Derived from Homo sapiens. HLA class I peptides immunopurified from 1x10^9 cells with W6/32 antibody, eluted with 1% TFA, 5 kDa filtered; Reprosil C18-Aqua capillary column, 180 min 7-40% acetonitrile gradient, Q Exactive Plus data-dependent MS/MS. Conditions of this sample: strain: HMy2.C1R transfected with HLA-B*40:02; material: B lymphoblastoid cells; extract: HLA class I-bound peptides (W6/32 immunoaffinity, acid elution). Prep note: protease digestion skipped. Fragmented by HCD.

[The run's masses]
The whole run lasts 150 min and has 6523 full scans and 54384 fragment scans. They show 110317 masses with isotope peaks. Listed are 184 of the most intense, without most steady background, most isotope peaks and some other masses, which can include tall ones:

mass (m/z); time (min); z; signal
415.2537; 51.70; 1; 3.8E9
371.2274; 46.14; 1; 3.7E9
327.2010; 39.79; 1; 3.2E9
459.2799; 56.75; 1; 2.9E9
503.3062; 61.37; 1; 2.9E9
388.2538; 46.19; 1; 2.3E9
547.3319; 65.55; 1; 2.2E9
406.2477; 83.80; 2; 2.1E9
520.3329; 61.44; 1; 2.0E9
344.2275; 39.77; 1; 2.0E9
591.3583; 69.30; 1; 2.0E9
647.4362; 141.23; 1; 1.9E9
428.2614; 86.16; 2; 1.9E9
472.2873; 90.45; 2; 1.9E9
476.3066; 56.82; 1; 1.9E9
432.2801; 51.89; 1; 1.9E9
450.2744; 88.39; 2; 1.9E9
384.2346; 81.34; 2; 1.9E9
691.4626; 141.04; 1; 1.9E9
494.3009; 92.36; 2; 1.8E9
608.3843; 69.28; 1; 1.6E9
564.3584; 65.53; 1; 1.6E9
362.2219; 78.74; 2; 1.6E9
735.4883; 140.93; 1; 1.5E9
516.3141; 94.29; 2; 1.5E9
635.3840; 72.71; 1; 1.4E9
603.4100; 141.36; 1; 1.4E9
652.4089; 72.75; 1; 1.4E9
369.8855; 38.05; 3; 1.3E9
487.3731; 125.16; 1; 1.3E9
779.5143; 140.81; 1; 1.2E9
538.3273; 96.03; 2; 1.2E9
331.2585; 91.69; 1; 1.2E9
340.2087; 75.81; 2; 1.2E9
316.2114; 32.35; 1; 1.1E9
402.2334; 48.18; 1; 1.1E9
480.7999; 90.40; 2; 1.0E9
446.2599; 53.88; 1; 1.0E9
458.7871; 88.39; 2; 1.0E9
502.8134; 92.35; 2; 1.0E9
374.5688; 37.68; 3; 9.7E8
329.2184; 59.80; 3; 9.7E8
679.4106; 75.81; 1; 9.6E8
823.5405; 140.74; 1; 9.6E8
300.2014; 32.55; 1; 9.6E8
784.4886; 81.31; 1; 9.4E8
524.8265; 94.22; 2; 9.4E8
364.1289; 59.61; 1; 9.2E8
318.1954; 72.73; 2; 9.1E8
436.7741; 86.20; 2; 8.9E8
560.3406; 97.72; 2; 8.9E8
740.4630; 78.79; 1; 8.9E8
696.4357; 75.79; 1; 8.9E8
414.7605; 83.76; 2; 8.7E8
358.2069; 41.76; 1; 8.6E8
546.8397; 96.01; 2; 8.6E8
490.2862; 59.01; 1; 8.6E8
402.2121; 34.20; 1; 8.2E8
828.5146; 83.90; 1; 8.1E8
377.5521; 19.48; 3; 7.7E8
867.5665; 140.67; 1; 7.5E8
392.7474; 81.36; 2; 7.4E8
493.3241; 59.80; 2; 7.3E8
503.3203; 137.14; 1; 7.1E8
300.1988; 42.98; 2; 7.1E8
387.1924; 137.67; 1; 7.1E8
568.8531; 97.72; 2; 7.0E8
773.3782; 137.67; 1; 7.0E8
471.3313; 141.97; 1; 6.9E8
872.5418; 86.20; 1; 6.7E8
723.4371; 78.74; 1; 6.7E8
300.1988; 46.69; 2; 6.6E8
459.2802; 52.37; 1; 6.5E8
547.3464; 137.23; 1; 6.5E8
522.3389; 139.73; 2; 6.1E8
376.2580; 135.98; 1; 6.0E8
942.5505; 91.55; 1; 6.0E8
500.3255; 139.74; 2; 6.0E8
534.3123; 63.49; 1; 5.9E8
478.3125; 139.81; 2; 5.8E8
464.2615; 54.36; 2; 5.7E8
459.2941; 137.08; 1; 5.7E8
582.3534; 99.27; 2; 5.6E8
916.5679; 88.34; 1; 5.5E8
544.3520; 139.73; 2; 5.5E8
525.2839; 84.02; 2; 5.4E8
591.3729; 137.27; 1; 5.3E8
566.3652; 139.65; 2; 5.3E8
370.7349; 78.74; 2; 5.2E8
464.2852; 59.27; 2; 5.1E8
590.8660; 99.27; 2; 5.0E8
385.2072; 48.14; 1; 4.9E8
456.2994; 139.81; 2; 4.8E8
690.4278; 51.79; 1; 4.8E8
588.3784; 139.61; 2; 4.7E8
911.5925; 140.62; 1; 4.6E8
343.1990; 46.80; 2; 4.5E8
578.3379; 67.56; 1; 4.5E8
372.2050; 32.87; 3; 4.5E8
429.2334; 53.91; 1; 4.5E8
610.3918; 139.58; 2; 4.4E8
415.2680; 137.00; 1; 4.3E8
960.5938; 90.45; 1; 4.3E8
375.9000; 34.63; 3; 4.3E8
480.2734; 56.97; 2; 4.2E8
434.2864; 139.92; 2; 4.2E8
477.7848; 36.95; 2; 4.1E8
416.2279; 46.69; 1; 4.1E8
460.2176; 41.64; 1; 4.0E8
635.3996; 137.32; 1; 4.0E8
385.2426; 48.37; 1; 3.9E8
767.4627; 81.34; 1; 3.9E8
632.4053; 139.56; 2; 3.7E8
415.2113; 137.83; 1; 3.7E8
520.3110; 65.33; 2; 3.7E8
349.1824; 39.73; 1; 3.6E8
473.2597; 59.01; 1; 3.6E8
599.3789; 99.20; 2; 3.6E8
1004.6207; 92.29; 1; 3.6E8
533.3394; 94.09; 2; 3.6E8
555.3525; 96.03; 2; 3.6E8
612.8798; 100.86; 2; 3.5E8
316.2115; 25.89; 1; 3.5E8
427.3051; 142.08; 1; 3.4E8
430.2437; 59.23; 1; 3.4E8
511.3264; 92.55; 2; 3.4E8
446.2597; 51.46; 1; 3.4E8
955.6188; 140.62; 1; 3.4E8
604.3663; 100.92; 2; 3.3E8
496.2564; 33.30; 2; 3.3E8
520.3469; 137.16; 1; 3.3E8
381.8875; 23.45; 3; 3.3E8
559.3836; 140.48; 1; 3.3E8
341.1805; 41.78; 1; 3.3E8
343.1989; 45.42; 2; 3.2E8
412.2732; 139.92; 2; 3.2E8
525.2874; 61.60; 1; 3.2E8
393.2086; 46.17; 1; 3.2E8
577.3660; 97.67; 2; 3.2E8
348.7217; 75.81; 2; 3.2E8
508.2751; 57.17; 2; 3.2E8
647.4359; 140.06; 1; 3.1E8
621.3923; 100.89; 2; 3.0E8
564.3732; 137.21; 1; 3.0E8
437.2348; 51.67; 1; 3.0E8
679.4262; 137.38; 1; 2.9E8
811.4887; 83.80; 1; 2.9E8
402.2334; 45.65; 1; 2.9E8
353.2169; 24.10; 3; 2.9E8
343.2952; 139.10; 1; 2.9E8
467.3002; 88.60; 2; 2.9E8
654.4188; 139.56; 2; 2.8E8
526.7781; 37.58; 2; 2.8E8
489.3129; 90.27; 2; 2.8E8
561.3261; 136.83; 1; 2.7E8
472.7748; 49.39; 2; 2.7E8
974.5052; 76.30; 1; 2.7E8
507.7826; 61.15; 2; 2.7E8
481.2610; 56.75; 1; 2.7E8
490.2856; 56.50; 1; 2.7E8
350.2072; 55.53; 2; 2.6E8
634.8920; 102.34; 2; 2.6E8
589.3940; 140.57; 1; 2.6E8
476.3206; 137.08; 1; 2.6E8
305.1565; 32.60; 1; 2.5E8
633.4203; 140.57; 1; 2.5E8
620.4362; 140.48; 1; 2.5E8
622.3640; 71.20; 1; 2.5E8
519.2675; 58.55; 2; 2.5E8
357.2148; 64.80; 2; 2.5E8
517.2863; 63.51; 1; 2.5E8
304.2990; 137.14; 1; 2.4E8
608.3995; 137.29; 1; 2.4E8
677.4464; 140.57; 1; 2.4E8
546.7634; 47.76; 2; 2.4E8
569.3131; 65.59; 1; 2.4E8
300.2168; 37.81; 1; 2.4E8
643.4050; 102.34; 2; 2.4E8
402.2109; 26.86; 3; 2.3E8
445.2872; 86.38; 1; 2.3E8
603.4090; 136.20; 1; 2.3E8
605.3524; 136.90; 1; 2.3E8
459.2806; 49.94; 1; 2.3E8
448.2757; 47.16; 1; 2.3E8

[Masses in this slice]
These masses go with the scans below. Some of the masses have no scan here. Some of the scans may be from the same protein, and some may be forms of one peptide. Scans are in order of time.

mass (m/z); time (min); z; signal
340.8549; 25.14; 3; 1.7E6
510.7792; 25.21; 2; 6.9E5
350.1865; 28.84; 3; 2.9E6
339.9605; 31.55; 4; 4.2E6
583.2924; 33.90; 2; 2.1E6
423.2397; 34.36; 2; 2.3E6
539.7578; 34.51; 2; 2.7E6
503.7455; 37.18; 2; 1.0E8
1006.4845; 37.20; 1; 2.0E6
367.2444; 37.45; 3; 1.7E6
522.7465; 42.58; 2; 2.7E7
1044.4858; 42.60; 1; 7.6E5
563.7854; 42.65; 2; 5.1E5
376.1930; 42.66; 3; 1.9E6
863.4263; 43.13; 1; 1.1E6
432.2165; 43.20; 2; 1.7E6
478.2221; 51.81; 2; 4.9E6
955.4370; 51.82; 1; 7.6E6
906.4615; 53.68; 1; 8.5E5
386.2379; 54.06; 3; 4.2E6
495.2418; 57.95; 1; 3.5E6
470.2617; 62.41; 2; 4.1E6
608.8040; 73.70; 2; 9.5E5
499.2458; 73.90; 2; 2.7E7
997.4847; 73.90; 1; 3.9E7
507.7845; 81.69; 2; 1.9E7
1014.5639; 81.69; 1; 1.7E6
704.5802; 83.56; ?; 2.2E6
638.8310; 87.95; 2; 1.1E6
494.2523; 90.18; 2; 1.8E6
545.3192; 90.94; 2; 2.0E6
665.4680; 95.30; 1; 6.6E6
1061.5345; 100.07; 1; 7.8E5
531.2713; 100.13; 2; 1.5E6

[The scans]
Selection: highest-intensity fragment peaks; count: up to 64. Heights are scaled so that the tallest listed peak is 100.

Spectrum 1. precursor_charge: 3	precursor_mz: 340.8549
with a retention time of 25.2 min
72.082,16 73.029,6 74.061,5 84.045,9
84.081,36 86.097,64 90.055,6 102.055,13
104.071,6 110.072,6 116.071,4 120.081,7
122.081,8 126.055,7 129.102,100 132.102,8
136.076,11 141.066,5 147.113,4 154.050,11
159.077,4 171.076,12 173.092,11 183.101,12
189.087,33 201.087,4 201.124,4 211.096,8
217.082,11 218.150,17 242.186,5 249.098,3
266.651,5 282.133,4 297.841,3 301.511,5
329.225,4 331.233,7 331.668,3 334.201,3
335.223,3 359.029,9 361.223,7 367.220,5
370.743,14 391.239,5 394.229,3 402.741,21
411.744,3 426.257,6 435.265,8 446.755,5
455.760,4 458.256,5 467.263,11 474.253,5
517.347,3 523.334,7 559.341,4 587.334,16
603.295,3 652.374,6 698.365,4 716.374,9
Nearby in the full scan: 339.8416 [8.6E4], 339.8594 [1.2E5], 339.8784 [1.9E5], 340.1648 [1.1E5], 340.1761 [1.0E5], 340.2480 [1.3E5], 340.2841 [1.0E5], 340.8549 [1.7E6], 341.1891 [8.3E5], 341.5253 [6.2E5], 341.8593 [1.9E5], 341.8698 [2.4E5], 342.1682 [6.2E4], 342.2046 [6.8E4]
Fragment matches:
90.055	y1 +A
218.150	y2 +K
331.233	y3 +I
329.225	y6(2+) +RAV
402.741	y7(2+) +M[+15.9949]
467.263	y8(2+) +E
217.082	b2 +SE
201.124	y2-17
370.743	y7-64(2+)
394.229	y7-17(2+)
435.265	y8-64(2+)
458.256	y8-18(2+)
189.087	a2
474.253	int(M[+15.9949]RAV)
72.082	V immonium
84.045	E-18 immonium
84.081	K-17 immonium
86.097	L/I immonium
102.055	E immonium
Top hit: SEM[+15.9949]RAVIKA
Estimated confidence: 0.99

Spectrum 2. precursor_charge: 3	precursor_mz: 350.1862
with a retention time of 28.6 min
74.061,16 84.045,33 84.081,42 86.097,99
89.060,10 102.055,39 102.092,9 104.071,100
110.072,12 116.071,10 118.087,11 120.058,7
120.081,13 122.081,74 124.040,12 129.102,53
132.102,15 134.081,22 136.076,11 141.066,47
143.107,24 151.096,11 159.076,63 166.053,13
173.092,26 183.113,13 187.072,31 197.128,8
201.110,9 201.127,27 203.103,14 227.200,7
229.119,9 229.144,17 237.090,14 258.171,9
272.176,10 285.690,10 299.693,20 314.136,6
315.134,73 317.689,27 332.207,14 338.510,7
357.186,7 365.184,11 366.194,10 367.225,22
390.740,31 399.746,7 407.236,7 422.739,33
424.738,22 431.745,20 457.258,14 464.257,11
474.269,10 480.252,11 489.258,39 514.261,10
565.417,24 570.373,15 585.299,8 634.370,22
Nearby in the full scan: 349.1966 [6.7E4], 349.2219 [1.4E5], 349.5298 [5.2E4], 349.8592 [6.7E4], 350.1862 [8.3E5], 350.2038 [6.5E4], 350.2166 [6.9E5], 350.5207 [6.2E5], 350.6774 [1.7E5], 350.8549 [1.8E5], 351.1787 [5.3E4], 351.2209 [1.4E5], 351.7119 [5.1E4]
Fragment matches:
166.053	y1 +M[+15.9949]
237.090	y2 +A
365.184	y3 +K
464.257	y4 +V
424.738	y7(2+) +RLD
489.258	y8(2+) +E
357.186	b3 +AER
585.299	b5 +LD
457.258	y8-64(2+)
480.252	y8-18(2+)
173.092	a2
84.045	E-18 immonium
84.081	K-17 immonium
86.097	L/I immonium
102.055	E immonium
Top hit: AERLDVKAM[+15.9949]
Estimated confidence: 0.99

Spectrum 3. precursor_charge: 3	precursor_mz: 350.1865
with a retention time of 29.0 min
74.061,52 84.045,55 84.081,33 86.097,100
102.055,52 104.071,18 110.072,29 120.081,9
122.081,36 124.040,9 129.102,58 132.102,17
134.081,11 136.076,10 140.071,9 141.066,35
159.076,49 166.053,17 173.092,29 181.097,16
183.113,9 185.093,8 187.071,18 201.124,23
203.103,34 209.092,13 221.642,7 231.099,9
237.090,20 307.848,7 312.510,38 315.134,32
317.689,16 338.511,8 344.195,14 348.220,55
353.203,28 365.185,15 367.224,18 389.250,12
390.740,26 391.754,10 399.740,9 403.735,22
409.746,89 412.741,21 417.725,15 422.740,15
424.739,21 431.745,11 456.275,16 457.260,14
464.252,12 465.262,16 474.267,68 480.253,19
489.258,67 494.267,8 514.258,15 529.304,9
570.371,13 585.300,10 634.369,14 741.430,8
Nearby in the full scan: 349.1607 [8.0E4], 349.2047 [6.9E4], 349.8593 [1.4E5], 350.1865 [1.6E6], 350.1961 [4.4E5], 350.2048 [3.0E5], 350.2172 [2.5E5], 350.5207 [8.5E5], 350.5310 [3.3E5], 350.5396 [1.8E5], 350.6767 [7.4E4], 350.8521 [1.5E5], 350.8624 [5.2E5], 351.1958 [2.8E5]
Same precursor as scan 2 and at about the same time. Recurring here: that scan's b5, y1, y2, y3, y4, y7(2+) and y8(2+).
Fragment matches:
166.053	y1 +M[+15.9949]
237.090	y2 +A
365.185	y3 +K
464.252	y4 +V
424.739	y7(2+) +RLD
489.258	y8(2+) +E
585.300	b5
457.260	y8-64(2+)
480.253	y8-18(2+)
173.092	a2
84.045	E-18 immonium
84.081	K-17 immonium
86.097	L/I immonium
102.055	E immonium
Top hit: AERLDVKAM[+15.9949]
Estimated confidence: 0.99

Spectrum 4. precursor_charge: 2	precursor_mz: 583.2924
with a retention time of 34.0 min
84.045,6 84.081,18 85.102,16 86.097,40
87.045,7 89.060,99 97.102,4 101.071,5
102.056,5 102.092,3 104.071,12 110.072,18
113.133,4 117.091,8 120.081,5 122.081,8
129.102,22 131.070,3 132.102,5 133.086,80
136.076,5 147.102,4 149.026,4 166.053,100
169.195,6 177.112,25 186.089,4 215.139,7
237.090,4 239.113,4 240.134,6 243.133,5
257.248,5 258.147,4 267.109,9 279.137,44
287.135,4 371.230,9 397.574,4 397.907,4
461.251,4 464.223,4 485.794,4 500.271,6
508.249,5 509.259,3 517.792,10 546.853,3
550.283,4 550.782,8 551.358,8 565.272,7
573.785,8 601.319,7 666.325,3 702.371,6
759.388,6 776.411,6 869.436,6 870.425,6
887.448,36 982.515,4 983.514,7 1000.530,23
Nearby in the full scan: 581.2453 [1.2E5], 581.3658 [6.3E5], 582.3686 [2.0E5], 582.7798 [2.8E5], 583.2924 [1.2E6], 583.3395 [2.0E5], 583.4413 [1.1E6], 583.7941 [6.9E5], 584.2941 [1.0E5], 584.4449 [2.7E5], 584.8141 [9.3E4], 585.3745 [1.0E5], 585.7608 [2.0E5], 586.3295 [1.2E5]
Fragment matches:
166.053	y1 +M[+15.9949]
279.137	y2 +I
464.223	y4 +GQ
565.272	y5 +T
258.147	b2 +KE
371.230	b3 +I
500.271	b4 +E
601.319	b5 +T
702.371	b6 +T
759.388	b7 +G
887.448	b8 +Q
1000.530	b9 +I
215.139	y2-64
240.134	b2-18
869.436	b8-18
870.425	b8-17
982.515	b9-18
983.514	b9-17
287.135	int(TGQ)
84.045	E-18 immonium
84.081	K-17 immonium
86.097	L/I immonium
101.071	Q immonium
102.056	E immonium
Top hit: KEIETTGQIM[+15.9949]
Estimated confidence: 0.99

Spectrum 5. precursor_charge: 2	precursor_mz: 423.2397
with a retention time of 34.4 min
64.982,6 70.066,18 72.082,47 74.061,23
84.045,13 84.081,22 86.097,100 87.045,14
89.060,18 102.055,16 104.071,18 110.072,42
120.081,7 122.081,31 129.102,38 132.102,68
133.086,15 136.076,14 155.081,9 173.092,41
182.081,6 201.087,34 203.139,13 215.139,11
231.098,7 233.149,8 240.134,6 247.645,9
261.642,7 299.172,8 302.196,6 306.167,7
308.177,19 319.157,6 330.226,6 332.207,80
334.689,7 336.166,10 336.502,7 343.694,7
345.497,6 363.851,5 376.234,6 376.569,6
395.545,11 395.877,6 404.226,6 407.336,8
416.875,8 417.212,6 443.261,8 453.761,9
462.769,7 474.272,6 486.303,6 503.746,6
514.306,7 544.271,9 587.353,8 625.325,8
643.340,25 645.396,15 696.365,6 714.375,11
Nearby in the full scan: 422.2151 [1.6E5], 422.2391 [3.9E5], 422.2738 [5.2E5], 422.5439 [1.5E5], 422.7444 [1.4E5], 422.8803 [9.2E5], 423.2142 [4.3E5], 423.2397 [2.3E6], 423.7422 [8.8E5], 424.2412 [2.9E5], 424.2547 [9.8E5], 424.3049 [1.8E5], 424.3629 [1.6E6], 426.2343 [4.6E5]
Fragment matches:
132.102	y1 +L
203.139	y2 +A
645.396	y6
201.087	b2 +AE
544.271	b5 +TKN
643.340	b6 +V
714.375	b7 +A
625.325	b6-18
696.365	b7-18
173.092	a2
443.261	int(TKNV)
72.082	V immonium
74.061	T immonium
84.045	E-18 immonium
84.081	K-17 immonium
86.097	L/I immonium
102.055	E immonium
Top hit: AETKNVAL
Estimated confidence: 0.95

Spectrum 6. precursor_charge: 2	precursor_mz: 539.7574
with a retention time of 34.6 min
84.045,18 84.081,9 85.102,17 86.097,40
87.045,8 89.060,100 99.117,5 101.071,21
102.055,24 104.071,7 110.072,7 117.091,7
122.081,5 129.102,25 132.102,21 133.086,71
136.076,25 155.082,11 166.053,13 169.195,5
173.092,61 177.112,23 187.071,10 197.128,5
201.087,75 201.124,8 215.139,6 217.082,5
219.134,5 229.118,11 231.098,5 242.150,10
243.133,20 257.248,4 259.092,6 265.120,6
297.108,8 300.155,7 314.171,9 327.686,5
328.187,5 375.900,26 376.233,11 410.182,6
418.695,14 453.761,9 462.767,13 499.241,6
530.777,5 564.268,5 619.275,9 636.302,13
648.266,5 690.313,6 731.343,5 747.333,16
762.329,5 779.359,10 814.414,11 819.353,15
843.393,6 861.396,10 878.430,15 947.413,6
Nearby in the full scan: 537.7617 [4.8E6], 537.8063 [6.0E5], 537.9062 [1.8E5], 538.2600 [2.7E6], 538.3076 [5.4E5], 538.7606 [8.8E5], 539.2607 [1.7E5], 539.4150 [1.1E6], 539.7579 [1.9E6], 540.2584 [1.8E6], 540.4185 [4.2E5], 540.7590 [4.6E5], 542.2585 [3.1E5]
Fragment matches:
132.102	y1 +L
779.359	y6
878.430	y7 +V
201.087	b2 +AE
300.155	b3 +V
690.313	b6 +KDM[+15.9949]
819.353	b7 +E
410.182	b7(2+)
947.413	b8 +Q
242.150	y2-18
243.133	y2-17
762.329	y6-17
861.396	y7-17
173.092	a2
84.045	E-18 immonium
84.081	K-17 immonium
86.097	L/I immonium
101.071	Q immonium
102.055	E immonium
Top hit: AEVKDM[+15.9949]EQL
Estimated confidence: 0.99

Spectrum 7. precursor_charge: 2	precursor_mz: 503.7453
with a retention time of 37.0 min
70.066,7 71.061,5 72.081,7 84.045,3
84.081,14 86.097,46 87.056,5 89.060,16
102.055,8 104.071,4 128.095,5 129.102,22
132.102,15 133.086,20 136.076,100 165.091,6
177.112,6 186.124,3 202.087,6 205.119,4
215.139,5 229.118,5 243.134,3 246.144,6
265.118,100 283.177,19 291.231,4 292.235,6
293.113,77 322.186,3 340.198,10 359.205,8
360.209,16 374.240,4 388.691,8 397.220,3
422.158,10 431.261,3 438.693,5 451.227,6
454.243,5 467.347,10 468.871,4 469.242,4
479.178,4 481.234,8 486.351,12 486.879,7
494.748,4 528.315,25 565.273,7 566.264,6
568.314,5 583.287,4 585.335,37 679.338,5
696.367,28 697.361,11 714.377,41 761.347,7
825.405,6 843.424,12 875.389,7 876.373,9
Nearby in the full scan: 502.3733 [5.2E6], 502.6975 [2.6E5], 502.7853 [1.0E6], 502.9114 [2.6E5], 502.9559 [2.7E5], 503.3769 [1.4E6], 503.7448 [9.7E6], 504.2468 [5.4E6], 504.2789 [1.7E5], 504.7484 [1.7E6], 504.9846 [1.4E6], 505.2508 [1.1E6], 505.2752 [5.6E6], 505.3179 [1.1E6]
Fragment matches:
132.102	y1 +L
246.144	y2 +N
374.240	y3 +K
431.261	y4 +G
528.315	y5 +P
585.335	y6 +G
714.377	y7 +E
843.424	y8 +E
293.113	b2 +YE
422.158	b3 +E
479.178	b4 +G
761.347	b7 +PGK
875.389	b8 +N
229.118	y2-17
568.314	y6-17
696.367	y7-18
825.405	y8-18
265.118	a2
186.124	int(GK)
283.177	int(PGK)
340.198	int(GPGK)
397.220	int(PGKN)
70.066	P immonium
84.045	E-18 immonium
84.081	K-17 immonium
86.097	L/I immonium
87.056	N immonium
102.055	E immonium
136.076	Y immonium
Top hit: YEEGPGKNL
Estimated confidence: 0.99

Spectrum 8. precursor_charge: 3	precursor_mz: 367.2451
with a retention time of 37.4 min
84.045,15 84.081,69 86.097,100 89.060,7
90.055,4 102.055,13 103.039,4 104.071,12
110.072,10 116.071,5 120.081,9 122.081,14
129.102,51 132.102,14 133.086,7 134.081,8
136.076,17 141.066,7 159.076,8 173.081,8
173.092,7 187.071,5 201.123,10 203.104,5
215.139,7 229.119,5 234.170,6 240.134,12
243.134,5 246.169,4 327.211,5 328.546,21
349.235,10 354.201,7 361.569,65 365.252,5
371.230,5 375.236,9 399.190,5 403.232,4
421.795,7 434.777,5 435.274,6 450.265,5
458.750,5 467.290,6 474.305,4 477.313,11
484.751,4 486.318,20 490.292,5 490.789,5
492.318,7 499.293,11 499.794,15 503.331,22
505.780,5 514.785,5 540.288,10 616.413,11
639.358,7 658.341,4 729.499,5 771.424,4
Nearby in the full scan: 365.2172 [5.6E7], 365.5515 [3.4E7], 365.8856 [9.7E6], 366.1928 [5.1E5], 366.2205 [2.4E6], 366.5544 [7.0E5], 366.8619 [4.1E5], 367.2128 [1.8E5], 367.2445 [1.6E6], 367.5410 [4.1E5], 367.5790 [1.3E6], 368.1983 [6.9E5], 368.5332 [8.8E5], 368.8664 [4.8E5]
Fragment matches:
375.236	y3 +RTV
503.331	y4 +K
616.413	y5 +L
729.499	y6 +L
365.252	y6(2+)
421.795	y7(2+) +L
486.318	y8(2+) +E
371.230	b3 +KEL
201.123	y2-18
477.313	y8-18(2+)
240.134	b2-18
354.201	b3-17
467.290	b4-17
361.569	prec-17(3+)
84.045	E-18 immonium
84.081	K-17 immonium
86.097	L/I immonium
102.055	E immonium
Top hit: KELLLKRTV
Estimated confidence: 0.99

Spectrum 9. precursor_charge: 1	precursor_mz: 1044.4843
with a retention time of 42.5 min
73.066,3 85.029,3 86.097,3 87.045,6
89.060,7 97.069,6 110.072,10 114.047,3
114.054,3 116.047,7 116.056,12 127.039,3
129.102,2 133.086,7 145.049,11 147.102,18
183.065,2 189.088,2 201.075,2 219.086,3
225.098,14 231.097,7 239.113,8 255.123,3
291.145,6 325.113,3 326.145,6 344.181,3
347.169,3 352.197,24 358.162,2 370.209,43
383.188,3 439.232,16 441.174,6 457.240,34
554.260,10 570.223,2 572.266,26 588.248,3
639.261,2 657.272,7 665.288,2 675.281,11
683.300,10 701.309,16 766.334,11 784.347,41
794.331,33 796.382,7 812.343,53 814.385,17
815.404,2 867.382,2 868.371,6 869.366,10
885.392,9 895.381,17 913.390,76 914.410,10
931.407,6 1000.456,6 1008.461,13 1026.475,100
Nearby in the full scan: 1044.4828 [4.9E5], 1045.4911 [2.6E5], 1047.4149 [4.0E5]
Fragment matches:
370.209	y3 +HTL
457.240	y4 +S
572.266	y5 +D
701.309	y6 +E
814.385	y7 +I
231.097	b2 +TE
344.181	b3 +I
588.248	b5 +ED
675.281	b6 +S
812.343	b7 +H
913.390	b8 +T
352.197	y3-18
439.232	y4-18
554.260	y5-18
683.300	y6-18
796.382	y7-18
657.272	b6-18
794.331	b7-18
895.381	b8-18
784.347	a7
885.392	a8
1026.475	prec-18
225.098	int(SH)
239.113	int(HT)
326.145	int(SHT)
358.162	int(IED)
441.174	int(DSHT)
86.097	L/I immonium
110.072	H immonium
Top hit: TEIEDSHTL
Estimated confidence: 0.99

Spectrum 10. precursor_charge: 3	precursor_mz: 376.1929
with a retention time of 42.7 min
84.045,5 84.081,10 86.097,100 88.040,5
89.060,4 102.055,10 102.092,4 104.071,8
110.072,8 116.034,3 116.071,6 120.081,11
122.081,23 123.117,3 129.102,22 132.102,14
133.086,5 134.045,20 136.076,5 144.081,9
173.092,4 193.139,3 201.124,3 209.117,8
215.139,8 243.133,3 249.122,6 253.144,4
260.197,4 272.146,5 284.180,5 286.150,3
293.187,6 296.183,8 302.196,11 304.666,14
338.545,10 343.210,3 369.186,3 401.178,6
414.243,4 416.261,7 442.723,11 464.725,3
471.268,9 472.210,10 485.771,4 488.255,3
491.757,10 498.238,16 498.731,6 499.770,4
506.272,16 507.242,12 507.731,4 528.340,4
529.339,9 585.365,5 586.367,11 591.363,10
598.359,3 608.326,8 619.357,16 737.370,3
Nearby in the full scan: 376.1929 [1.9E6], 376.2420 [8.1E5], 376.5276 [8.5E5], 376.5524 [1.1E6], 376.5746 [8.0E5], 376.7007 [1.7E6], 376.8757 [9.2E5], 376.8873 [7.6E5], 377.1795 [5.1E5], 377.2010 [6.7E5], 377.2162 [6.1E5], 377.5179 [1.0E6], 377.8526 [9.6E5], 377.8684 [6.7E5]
Fragment matches:
116.071	y1 +P
343.210	y3 +RA
471.268	y4 +Q
608.326	y5 +H
304.666	y5(2+)
737.370	y6 +E
369.186	y6(2+)
442.723	y7(2+) +F
507.242	y8(2+) +E
243.133	b2 +LE
498.238	y8-18(2+)
498.731	y8-17(2+)
215.139	a2
84.045	E-18 immonium
86.097	L/I immonium
102.055	E immonium
110.072	H immonium
120.081	F immonium
Top hit: LEFEHQRAP
Estimated confidence: 0.99

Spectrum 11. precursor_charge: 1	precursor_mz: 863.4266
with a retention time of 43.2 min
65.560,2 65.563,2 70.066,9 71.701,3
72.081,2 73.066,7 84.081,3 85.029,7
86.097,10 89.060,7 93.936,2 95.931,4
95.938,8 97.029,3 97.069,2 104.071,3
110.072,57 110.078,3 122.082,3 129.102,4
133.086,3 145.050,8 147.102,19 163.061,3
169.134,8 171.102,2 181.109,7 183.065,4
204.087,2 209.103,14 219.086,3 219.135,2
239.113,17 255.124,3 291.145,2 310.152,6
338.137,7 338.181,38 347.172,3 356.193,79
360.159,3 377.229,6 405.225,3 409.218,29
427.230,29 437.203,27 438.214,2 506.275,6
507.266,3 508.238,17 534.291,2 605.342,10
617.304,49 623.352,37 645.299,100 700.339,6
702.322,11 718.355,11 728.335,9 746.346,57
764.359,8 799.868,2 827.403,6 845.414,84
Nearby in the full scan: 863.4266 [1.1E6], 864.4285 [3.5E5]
Fragment matches:
219.135	y2 +TV
356.193	y3 +H
427.230	y4 +A
623.352	y6 +PV
338.137	b3 +[-17.0265]-QEP
437.203	b4 +V
508.238	b5 +A
645.299	b6 +H
746.346	b7 +T
338.181	y3-18
409.218	y4-18
605.342	y6-18
728.335	b7-18
617.304	a6
718.355	a7
845.414	prec-18
181.109	int(AH-28)
209.103	int(AH)
239.113	int(HT)
310.152	int(AHT)
405.225	int(PVAH)
506.275	int(PVAHT)
70.066	P immonium
72.081	V immonium
110.072	H immonium
Top hit: [-17.0265]-QEPVAHTV
Estimated confidence: 0.99

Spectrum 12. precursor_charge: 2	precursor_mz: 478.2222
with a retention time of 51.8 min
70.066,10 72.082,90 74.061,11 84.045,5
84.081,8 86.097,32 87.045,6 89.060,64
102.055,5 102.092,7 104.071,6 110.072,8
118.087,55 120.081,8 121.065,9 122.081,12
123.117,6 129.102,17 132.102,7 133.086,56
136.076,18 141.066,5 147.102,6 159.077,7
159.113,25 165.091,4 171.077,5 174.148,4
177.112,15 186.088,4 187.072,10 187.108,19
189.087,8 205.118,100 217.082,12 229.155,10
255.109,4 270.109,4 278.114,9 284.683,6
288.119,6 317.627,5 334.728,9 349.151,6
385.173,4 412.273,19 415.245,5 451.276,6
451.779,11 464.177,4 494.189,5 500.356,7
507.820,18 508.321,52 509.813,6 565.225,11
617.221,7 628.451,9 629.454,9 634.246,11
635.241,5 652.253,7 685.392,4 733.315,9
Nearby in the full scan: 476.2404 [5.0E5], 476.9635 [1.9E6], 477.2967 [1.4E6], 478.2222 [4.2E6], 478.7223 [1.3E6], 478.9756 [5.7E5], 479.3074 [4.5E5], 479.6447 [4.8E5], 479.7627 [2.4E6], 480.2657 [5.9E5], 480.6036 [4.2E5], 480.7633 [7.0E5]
Fragment matches:
118.087	y1 +V
205.118	y2 +S
217.082	b2 +TD
494.189	b4 +YN
565.225	b5 +A
652.253	b6 +S
187.108	y2-18
634.246	b6-18
733.315	b7-18
74.061	a1
189.087	a2
349.151	int(YNA)
464.177	int(DYNA)
72.082	V immonium
136.076	Y immonium
Top hit: TDYNASVSV
Estimated confidence: 0.99

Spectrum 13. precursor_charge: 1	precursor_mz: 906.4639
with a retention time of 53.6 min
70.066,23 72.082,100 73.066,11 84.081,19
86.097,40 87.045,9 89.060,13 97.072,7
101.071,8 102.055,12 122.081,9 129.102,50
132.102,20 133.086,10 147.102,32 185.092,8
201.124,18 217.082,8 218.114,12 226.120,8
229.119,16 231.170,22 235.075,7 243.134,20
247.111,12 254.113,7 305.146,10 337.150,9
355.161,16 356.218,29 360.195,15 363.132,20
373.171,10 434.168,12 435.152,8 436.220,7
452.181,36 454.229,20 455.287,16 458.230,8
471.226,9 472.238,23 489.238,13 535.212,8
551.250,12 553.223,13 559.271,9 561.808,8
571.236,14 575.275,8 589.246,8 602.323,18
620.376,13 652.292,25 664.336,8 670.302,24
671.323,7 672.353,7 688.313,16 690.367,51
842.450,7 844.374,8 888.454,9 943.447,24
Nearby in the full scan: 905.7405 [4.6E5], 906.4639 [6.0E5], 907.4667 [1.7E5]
Fragment matches:
218.114	y2 +QA
305.146	y3 +S
452.181	y4 +M[+15.9949]
551.250	y5 +V
664.336	y6 +L
243.134	b2 +IE
356.218	b3 +L
455.287	b4 +V
602.323	b5 +M[+15.9949]
434.168	y4-18
435.152	y4-17
888.454	prec-18
360.195	int(LVM[+15.9949])
363.132	int(M[+15.9949]SQ)
489.238	int(ELVM[+15.9949])
72.082	V immonium
86.097	L/I immonium
101.071	Q immonium
102.055	E immonium
Top hit: IELVM[+15.9949]SQA
Estimated confidence: 0.99

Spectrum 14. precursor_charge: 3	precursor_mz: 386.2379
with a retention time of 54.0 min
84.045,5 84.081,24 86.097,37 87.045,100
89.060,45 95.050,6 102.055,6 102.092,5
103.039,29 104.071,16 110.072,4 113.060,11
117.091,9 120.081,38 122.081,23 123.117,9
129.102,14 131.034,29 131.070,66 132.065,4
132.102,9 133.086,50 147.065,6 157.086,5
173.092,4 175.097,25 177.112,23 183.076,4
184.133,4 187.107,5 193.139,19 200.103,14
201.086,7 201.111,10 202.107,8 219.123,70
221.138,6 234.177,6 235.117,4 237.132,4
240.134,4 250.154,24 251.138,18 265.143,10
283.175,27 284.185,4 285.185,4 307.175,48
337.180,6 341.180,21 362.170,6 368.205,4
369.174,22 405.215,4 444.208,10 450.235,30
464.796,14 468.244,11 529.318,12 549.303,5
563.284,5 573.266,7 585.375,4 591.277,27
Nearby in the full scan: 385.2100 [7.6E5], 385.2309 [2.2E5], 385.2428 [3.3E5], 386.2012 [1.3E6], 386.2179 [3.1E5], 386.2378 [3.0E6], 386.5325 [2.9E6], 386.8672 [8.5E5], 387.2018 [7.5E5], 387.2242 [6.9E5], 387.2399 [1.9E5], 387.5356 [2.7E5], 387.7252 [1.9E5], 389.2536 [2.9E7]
Fragment matches: -
Top hit: unknown

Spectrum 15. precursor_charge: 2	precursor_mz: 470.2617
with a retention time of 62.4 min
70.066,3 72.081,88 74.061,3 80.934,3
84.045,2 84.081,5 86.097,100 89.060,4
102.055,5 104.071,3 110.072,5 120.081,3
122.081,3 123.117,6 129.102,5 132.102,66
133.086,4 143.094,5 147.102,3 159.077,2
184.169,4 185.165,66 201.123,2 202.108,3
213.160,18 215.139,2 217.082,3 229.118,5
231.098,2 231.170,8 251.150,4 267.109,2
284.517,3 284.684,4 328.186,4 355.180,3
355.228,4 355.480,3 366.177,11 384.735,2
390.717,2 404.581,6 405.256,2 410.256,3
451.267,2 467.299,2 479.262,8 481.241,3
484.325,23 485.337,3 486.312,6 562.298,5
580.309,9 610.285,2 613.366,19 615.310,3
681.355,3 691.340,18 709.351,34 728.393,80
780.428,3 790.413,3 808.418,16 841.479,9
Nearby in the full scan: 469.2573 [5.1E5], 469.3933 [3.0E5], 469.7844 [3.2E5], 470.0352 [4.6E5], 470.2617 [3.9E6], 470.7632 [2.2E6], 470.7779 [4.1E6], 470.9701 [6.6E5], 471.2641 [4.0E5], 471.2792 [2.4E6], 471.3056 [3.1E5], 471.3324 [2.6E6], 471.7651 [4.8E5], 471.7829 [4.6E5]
Fragment matches:
132.102	y1 +L
231.170	y2 +V
229.118	b2 +VE
366.177	b3 +H
479.262	b4 +L
580.309	b5 +T
709.351	b6 +E
355.180	b6(2+)
808.418	b7 +V
213.160	y2-18
562.298	b5-18
691.340	b6-18
790.413	b7-18
201.123	a2
451.267	a4
681.355	a6
780.428	a7
215.139	int(LT)
231.098	int(TE)
251.150	int(HL)
267.109	int(EH)
481.241	int(EHLT)
72.081	V immonium
74.061	T immonium
84.045	E-18 immonium
86.097	L/I immonium
102.055	E immonium
110.072	H immonium
Top hit: VEHLTEVL
Estimated confidence: 0.98

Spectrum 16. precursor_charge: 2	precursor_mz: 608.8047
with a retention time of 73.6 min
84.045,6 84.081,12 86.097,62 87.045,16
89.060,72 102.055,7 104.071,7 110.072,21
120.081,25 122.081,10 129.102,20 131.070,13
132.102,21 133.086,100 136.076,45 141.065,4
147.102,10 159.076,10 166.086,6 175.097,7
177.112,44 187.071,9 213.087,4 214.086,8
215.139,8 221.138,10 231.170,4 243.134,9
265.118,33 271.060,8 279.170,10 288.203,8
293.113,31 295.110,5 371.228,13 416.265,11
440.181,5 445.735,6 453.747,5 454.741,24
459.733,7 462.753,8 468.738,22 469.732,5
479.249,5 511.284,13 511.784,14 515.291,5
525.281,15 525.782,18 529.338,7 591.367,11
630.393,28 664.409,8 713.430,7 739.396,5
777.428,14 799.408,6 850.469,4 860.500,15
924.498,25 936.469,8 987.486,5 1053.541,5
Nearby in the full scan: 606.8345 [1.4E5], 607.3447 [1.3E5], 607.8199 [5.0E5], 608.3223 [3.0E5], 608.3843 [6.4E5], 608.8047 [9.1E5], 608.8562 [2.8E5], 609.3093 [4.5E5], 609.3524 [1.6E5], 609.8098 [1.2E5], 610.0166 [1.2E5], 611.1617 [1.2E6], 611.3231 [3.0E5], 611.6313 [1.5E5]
Fragment matches:
132.102	y1 +L
288.203	y2 +R
416.265	y3 +Q
630.393	y5 +TI
777.428	y6 +M[+15.9949]
924.498	y7 +F
462.753	y7(2+)
1053.541	y8 +E
293.113	b2 +YE
440.181	b3 +F
713.430	y6-64
860.500	y7-64
453.747	y7-18(2+)
265.118	a2
84.045	E-18 immonium
86.097	L/I immonium
102.055	E immonium
120.081	F immonium
136.076	Y immonium
Top hit: YEFM[+15.9949]TIQRL
Estimated confidence: 0.99

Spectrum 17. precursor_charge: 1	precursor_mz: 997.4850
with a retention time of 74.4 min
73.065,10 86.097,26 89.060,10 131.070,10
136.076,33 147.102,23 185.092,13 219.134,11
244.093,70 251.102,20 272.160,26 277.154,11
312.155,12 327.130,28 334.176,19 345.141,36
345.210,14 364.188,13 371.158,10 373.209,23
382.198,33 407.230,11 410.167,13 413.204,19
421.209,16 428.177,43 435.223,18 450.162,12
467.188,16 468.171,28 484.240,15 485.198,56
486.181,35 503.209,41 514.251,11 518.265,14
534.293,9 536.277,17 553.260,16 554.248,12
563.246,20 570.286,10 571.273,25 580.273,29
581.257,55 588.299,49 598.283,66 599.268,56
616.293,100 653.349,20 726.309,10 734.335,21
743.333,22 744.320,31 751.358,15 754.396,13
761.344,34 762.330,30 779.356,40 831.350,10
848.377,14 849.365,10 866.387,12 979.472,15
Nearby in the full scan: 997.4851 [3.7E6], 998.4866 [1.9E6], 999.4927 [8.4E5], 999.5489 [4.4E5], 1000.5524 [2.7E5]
Fragment matches:
219.134	y2 +SL
382.198	y3 +Y
653.349	y6 +TGL
754.396	y7 +T
244.093	b2 +NE
345.141	b3 +T
503.209	b5 +TG
616.293	b6 +L
779.356	b7 +Y
866.387	b8 +S
364.188	y3-18
534.293	y5-18
428.177	b4-18
485.198	b5-18
486.181	b5-17
598.283	b6-18
599.268	b6-17
761.344	b7-18
762.330	b7-17
848.377	b8-18
849.365	b8-17
588.299	a6
751.358	a7
979.472	prec-18
251.102	int(YS)
272.160	int(TGL)
277.154	int(LY)
334.176	int(GLY)
373.209	int(TTGL)
421.209	int(GLYS)
435.223	int(TGLY)
86.097	L/I immonium
136.076	Y immonium
Top hit: NETTGLYSL
Estimated confidence: 0.99

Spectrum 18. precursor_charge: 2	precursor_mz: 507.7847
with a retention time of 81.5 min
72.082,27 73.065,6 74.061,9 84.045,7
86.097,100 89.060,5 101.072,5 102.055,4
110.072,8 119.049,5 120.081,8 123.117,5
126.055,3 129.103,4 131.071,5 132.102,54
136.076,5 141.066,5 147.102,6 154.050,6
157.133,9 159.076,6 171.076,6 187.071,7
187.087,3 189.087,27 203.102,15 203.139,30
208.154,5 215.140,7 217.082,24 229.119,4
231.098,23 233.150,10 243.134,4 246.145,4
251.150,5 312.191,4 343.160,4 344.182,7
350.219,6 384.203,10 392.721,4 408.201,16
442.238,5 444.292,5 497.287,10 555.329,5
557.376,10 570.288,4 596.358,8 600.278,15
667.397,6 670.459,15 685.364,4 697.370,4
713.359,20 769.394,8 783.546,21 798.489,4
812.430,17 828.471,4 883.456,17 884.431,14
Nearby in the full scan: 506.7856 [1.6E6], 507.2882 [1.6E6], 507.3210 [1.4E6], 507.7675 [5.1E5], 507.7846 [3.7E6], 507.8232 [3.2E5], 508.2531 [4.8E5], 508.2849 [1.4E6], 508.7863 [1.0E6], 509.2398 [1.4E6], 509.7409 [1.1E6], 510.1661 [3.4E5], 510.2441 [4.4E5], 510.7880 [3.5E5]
Fragment matches:
132.102	y1 +I
203.139	y2 +A
798.489	y7
217.082	b2 +SE
600.278	b5 +FVH
713.359	b6 +I
812.430	b7 +V
442.238	b8(2+) +A
189.087	a2
685.364	a6
251.150	int(HI)
350.219	int(VHI)
384.203	int(FVH)
497.287	int(FVHI)
72.082	V immonium
84.045	E-18 immonium
86.097	L/I immonium
102.055	E immonium
110.072	H immonium
120.081	F immonium
Top hit: SEFVHIVAI
Estimated confidence: 0.99

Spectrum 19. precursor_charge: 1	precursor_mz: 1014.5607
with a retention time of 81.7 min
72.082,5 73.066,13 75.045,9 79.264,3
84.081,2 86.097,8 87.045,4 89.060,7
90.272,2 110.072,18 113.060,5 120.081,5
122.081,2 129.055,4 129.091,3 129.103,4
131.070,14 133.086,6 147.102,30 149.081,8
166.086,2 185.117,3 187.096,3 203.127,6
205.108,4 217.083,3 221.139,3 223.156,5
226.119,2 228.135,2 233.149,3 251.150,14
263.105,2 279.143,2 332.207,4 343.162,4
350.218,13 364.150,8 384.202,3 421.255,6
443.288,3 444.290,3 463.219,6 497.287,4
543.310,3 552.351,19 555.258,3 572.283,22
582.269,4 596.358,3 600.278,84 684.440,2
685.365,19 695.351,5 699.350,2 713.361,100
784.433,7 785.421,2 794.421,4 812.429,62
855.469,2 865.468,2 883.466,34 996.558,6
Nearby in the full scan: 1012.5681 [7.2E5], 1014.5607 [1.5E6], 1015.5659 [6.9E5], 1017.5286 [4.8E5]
Same neutral mass as scan 18, at another charge and at about the same time. Recurring here: that scan's b2, b5, b6 and b7.
Fragment matches:
552.351	y5
217.083	b2 +SE
364.150	b3 +F
463.219	b4 +V
600.278	b5 +H
713.361	b6 +I
812.429	b7 +V
883.466	b8 +A
582.269	b5-18
695.351	b6-18
794.421	b7-18
572.283	a5
685.365	a6
784.433	a7
855.469	a8
996.558	prec-18
223.156	int(HI-28)
251.150	int(HI)
350.218	int(VHI)
384.202	int(FVH)
421.255	int(HIVA)
497.287	int(FVHI)
72.082	V immonium
86.097	L/I immonium
110.072	H immonium
120.081	F immonium
Top hit: SEFVHIVAI
Estimated confidence: 0.99

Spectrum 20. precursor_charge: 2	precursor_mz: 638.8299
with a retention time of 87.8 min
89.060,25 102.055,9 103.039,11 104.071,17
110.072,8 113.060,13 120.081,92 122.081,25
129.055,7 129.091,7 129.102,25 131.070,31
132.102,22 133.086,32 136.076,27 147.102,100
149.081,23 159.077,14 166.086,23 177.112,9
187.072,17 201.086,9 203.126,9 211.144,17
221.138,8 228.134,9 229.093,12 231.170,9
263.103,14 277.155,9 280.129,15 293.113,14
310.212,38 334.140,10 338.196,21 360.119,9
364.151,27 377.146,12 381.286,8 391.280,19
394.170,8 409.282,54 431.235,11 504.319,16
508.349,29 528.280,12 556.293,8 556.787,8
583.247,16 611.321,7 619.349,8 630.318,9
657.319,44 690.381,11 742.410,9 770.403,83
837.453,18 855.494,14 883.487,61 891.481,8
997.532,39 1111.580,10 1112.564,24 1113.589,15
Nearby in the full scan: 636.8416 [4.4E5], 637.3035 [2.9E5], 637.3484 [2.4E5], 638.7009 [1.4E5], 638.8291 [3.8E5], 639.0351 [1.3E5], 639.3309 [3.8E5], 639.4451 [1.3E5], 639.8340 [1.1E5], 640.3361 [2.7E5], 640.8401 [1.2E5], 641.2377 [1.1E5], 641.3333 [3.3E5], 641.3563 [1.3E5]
Fragment matches:
166.086	y1 +F
280.129	y2 +N
394.170	y3 +N
528.280	b4
657.319	b5 +E
770.403	b6 +L
883.487	b7 +L
997.532	b8 +N
1111.580	b9 +N
556.293	b9(2+)
263.103	y2-17
377.146	y3-17
742.410	a6
855.494	a7
630.318	prec-17(2+)
102.055	E immonium
120.081	F immonium
Top hit: REIEELLNNF
Estimated confidence: 0.99

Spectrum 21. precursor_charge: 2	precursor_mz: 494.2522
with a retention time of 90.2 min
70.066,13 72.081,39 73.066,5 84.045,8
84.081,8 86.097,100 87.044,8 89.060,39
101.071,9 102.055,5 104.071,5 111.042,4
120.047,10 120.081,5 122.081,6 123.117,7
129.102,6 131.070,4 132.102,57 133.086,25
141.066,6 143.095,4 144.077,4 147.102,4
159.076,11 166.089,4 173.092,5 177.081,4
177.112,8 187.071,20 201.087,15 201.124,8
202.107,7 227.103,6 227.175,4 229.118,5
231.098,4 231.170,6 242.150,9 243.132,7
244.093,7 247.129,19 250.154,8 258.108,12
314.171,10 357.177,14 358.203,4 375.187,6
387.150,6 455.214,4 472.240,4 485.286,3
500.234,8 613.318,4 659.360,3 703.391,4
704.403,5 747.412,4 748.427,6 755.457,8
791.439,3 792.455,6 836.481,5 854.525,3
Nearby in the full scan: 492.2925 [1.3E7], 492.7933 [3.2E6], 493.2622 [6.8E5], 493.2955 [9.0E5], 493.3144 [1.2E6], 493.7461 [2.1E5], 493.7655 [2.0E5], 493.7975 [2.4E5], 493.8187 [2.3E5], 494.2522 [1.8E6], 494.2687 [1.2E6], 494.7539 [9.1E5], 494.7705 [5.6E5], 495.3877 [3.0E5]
Fragment matches:
132.102	y1 +L
247.129	y2 +D
375.187	y3 +Q
187.071	b2 +GE
258.108	b3 +A
387.150	b4 +E
500.234	b5 +L
613.318	b6 +L
229.118	y2-18
357.177	y3-18
159.076	a2
472.240	a5
314.171	int(AEL)
84.045	E-18 immonium
86.097	L/I immonium
101.071	Q immonium
102.055	E immonium
Top hit: GEAELLQDL
Estimated confidence: 0.99

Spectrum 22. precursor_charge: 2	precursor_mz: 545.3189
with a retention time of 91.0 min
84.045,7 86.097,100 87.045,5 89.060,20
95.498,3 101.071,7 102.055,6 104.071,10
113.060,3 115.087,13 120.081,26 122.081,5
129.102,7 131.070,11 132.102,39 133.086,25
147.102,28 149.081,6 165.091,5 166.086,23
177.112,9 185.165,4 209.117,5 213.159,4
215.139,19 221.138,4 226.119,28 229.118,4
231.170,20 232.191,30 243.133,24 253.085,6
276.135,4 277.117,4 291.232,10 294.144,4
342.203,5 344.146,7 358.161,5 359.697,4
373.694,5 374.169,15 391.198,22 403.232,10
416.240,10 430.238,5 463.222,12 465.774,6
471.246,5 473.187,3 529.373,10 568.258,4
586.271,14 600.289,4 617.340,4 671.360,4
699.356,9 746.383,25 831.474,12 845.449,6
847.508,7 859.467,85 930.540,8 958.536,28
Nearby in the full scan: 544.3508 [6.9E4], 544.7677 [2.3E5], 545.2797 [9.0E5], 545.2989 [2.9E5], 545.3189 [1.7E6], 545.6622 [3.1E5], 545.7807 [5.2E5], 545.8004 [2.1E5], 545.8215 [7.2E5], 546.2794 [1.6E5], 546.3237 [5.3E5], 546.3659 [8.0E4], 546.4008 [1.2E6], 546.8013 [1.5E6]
Fragment matches:
132.102	y1 +L
231.170	y2 +V
847.508	y7
243.133	b2 +LE
746.383	b6
373.694	b6(2+)
859.467	b7 +L
430.238	b7(2+)
958.536	b8 +V
213.159	y2-18
215.139	a2
831.474	a7
930.540	a8
84.045	E-18 immonium
86.097	L/I immonium
102.055	E immonium
120.081	F immonium
Top hit: LEERFALVL
Estimated confidence: 0.85
Not ruled out: LEERFAIVL (0.10)

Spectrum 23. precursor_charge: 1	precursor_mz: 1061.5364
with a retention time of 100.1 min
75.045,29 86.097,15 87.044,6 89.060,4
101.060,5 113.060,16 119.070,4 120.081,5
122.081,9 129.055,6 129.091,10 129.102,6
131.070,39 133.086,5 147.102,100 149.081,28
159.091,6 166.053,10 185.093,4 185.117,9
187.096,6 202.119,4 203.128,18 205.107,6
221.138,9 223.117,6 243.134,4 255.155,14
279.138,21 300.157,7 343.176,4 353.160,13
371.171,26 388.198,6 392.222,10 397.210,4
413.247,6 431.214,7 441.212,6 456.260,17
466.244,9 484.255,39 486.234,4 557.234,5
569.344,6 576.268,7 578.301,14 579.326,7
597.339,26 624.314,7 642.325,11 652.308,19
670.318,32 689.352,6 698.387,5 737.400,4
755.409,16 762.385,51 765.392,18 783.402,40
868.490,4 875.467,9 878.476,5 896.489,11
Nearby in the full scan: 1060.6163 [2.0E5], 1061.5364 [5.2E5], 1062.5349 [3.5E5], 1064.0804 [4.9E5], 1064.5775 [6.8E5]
Fragment matches:
166.053	y1 +M[+15.9949]
279.138	y2 +L
392.222	y3 +I
578.301	y4 +W
762.385	y6 +PS
875.467	y7 +L
300.157	b3 +GEL
397.210	b4 +P
670.318	b6 +SW
783.402	b7 +I
896.489	b8 +L
698.387	y6-64
652.308	b6-18
765.392	b7-18
878.476	b8-18
642.325	a6
755.409	a7
868.490	a8
353.160	int(PSW-18)
371.171	int(PSW)
484.255	int(LPSW)
597.339	int(PSWIL)
86.097	L/I immonium
159.091	W immonium
Top hit: GELPSWILM[+15.9949]
Estimated confidence: 0.99

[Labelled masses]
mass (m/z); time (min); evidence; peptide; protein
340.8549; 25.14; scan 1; SEM[+15.9949]RAVIKA; PBRM1
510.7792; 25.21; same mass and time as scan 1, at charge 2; SEM[+15.9949]RAVIKA; PBRM1
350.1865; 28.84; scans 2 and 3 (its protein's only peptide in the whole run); AERLDVKAM[+15.9949]; EIF5 (rests on one peptide)
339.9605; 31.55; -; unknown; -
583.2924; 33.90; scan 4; KEIETTGQIM[+15.9949]; NIPBL
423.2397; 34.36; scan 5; AETKNVAL; FMNL3
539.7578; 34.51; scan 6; AEVKDM[+15.9949]EQL; DDX11 (or a close relative)
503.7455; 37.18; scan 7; YEEGPGKNL; COX7C
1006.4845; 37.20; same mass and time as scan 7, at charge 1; YEEGPGKNL; COX7C
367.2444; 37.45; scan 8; KELLLKRTV; CINP
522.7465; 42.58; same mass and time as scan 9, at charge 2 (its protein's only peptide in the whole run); TEIEDSHTL; TBRG4 (rests on one peptide)
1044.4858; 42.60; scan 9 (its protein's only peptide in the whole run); TEIEDSHTL; TBRG4 (rests on one peptide)
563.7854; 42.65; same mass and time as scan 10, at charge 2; LEFEHQRAP; GANAB
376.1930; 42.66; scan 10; LEFEHQRAP; GANAB
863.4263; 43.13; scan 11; [-17.0265]-QEPVAHTV; SASH3
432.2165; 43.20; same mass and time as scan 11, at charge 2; [-17.0265]-QEPVAHTV; SASH3
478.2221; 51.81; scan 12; TDYNASVSV; HNRNPK
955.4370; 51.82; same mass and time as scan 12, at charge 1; TDYNASVSV; HNRNPK
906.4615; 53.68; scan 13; IELVM[+15.9949]SQA; NACA
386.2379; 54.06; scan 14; unknown; -
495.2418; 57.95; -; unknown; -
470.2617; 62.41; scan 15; VEHLTEVL; CCDC138
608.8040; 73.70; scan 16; YEFM[+15.9949]TIQRL; CCDC138
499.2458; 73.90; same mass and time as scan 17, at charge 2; NETTGLYSL; DAPP1
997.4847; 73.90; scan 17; NETTGLYSL; DAPP1
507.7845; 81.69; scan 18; SEFVHIVAI; ATP9A
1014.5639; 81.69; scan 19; SEFVHIVAI; ATP9A
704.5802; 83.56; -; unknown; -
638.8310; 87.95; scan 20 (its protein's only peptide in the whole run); REIEELLNNF; XPO6 (rests on one peptide)
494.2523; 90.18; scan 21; GEAELLQDL; DAPP1
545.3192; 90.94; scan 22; LEERFALVL; FMNL3 (or a close relative)
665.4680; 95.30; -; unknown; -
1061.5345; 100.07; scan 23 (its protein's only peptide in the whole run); GELPSWILM[+15.9949]; ATP5MF (rests on one peptide)
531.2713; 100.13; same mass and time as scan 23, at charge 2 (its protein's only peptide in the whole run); GELPSWILM[+15.9949]; ATP5MF (rests on one peptide)

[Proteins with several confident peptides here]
- Scans 5 and 22: 2 peptides of Formin-like protein 3 (FMNL3, Q8IVF7). These scans cover residues 34-42 and 388-395 of its 1028 residues. 1 of the peptides could also come from a close relative.
- Scans 15 and 16: 2 peptides of Coiled-coil domain-containing protein 138 (CCDC138, Q96M89). These scans cover residues 251-258 and 314-322 of its 665 residues.
- Scans 17 and 21: 2 peptides of Dual adapter for phosphotyrosine and 3-phosphotyrosine and 3-phosphoinositide (DAPP1, Q9UN19). These scans cover residues 25-33 and 64-72 of its 280 residues.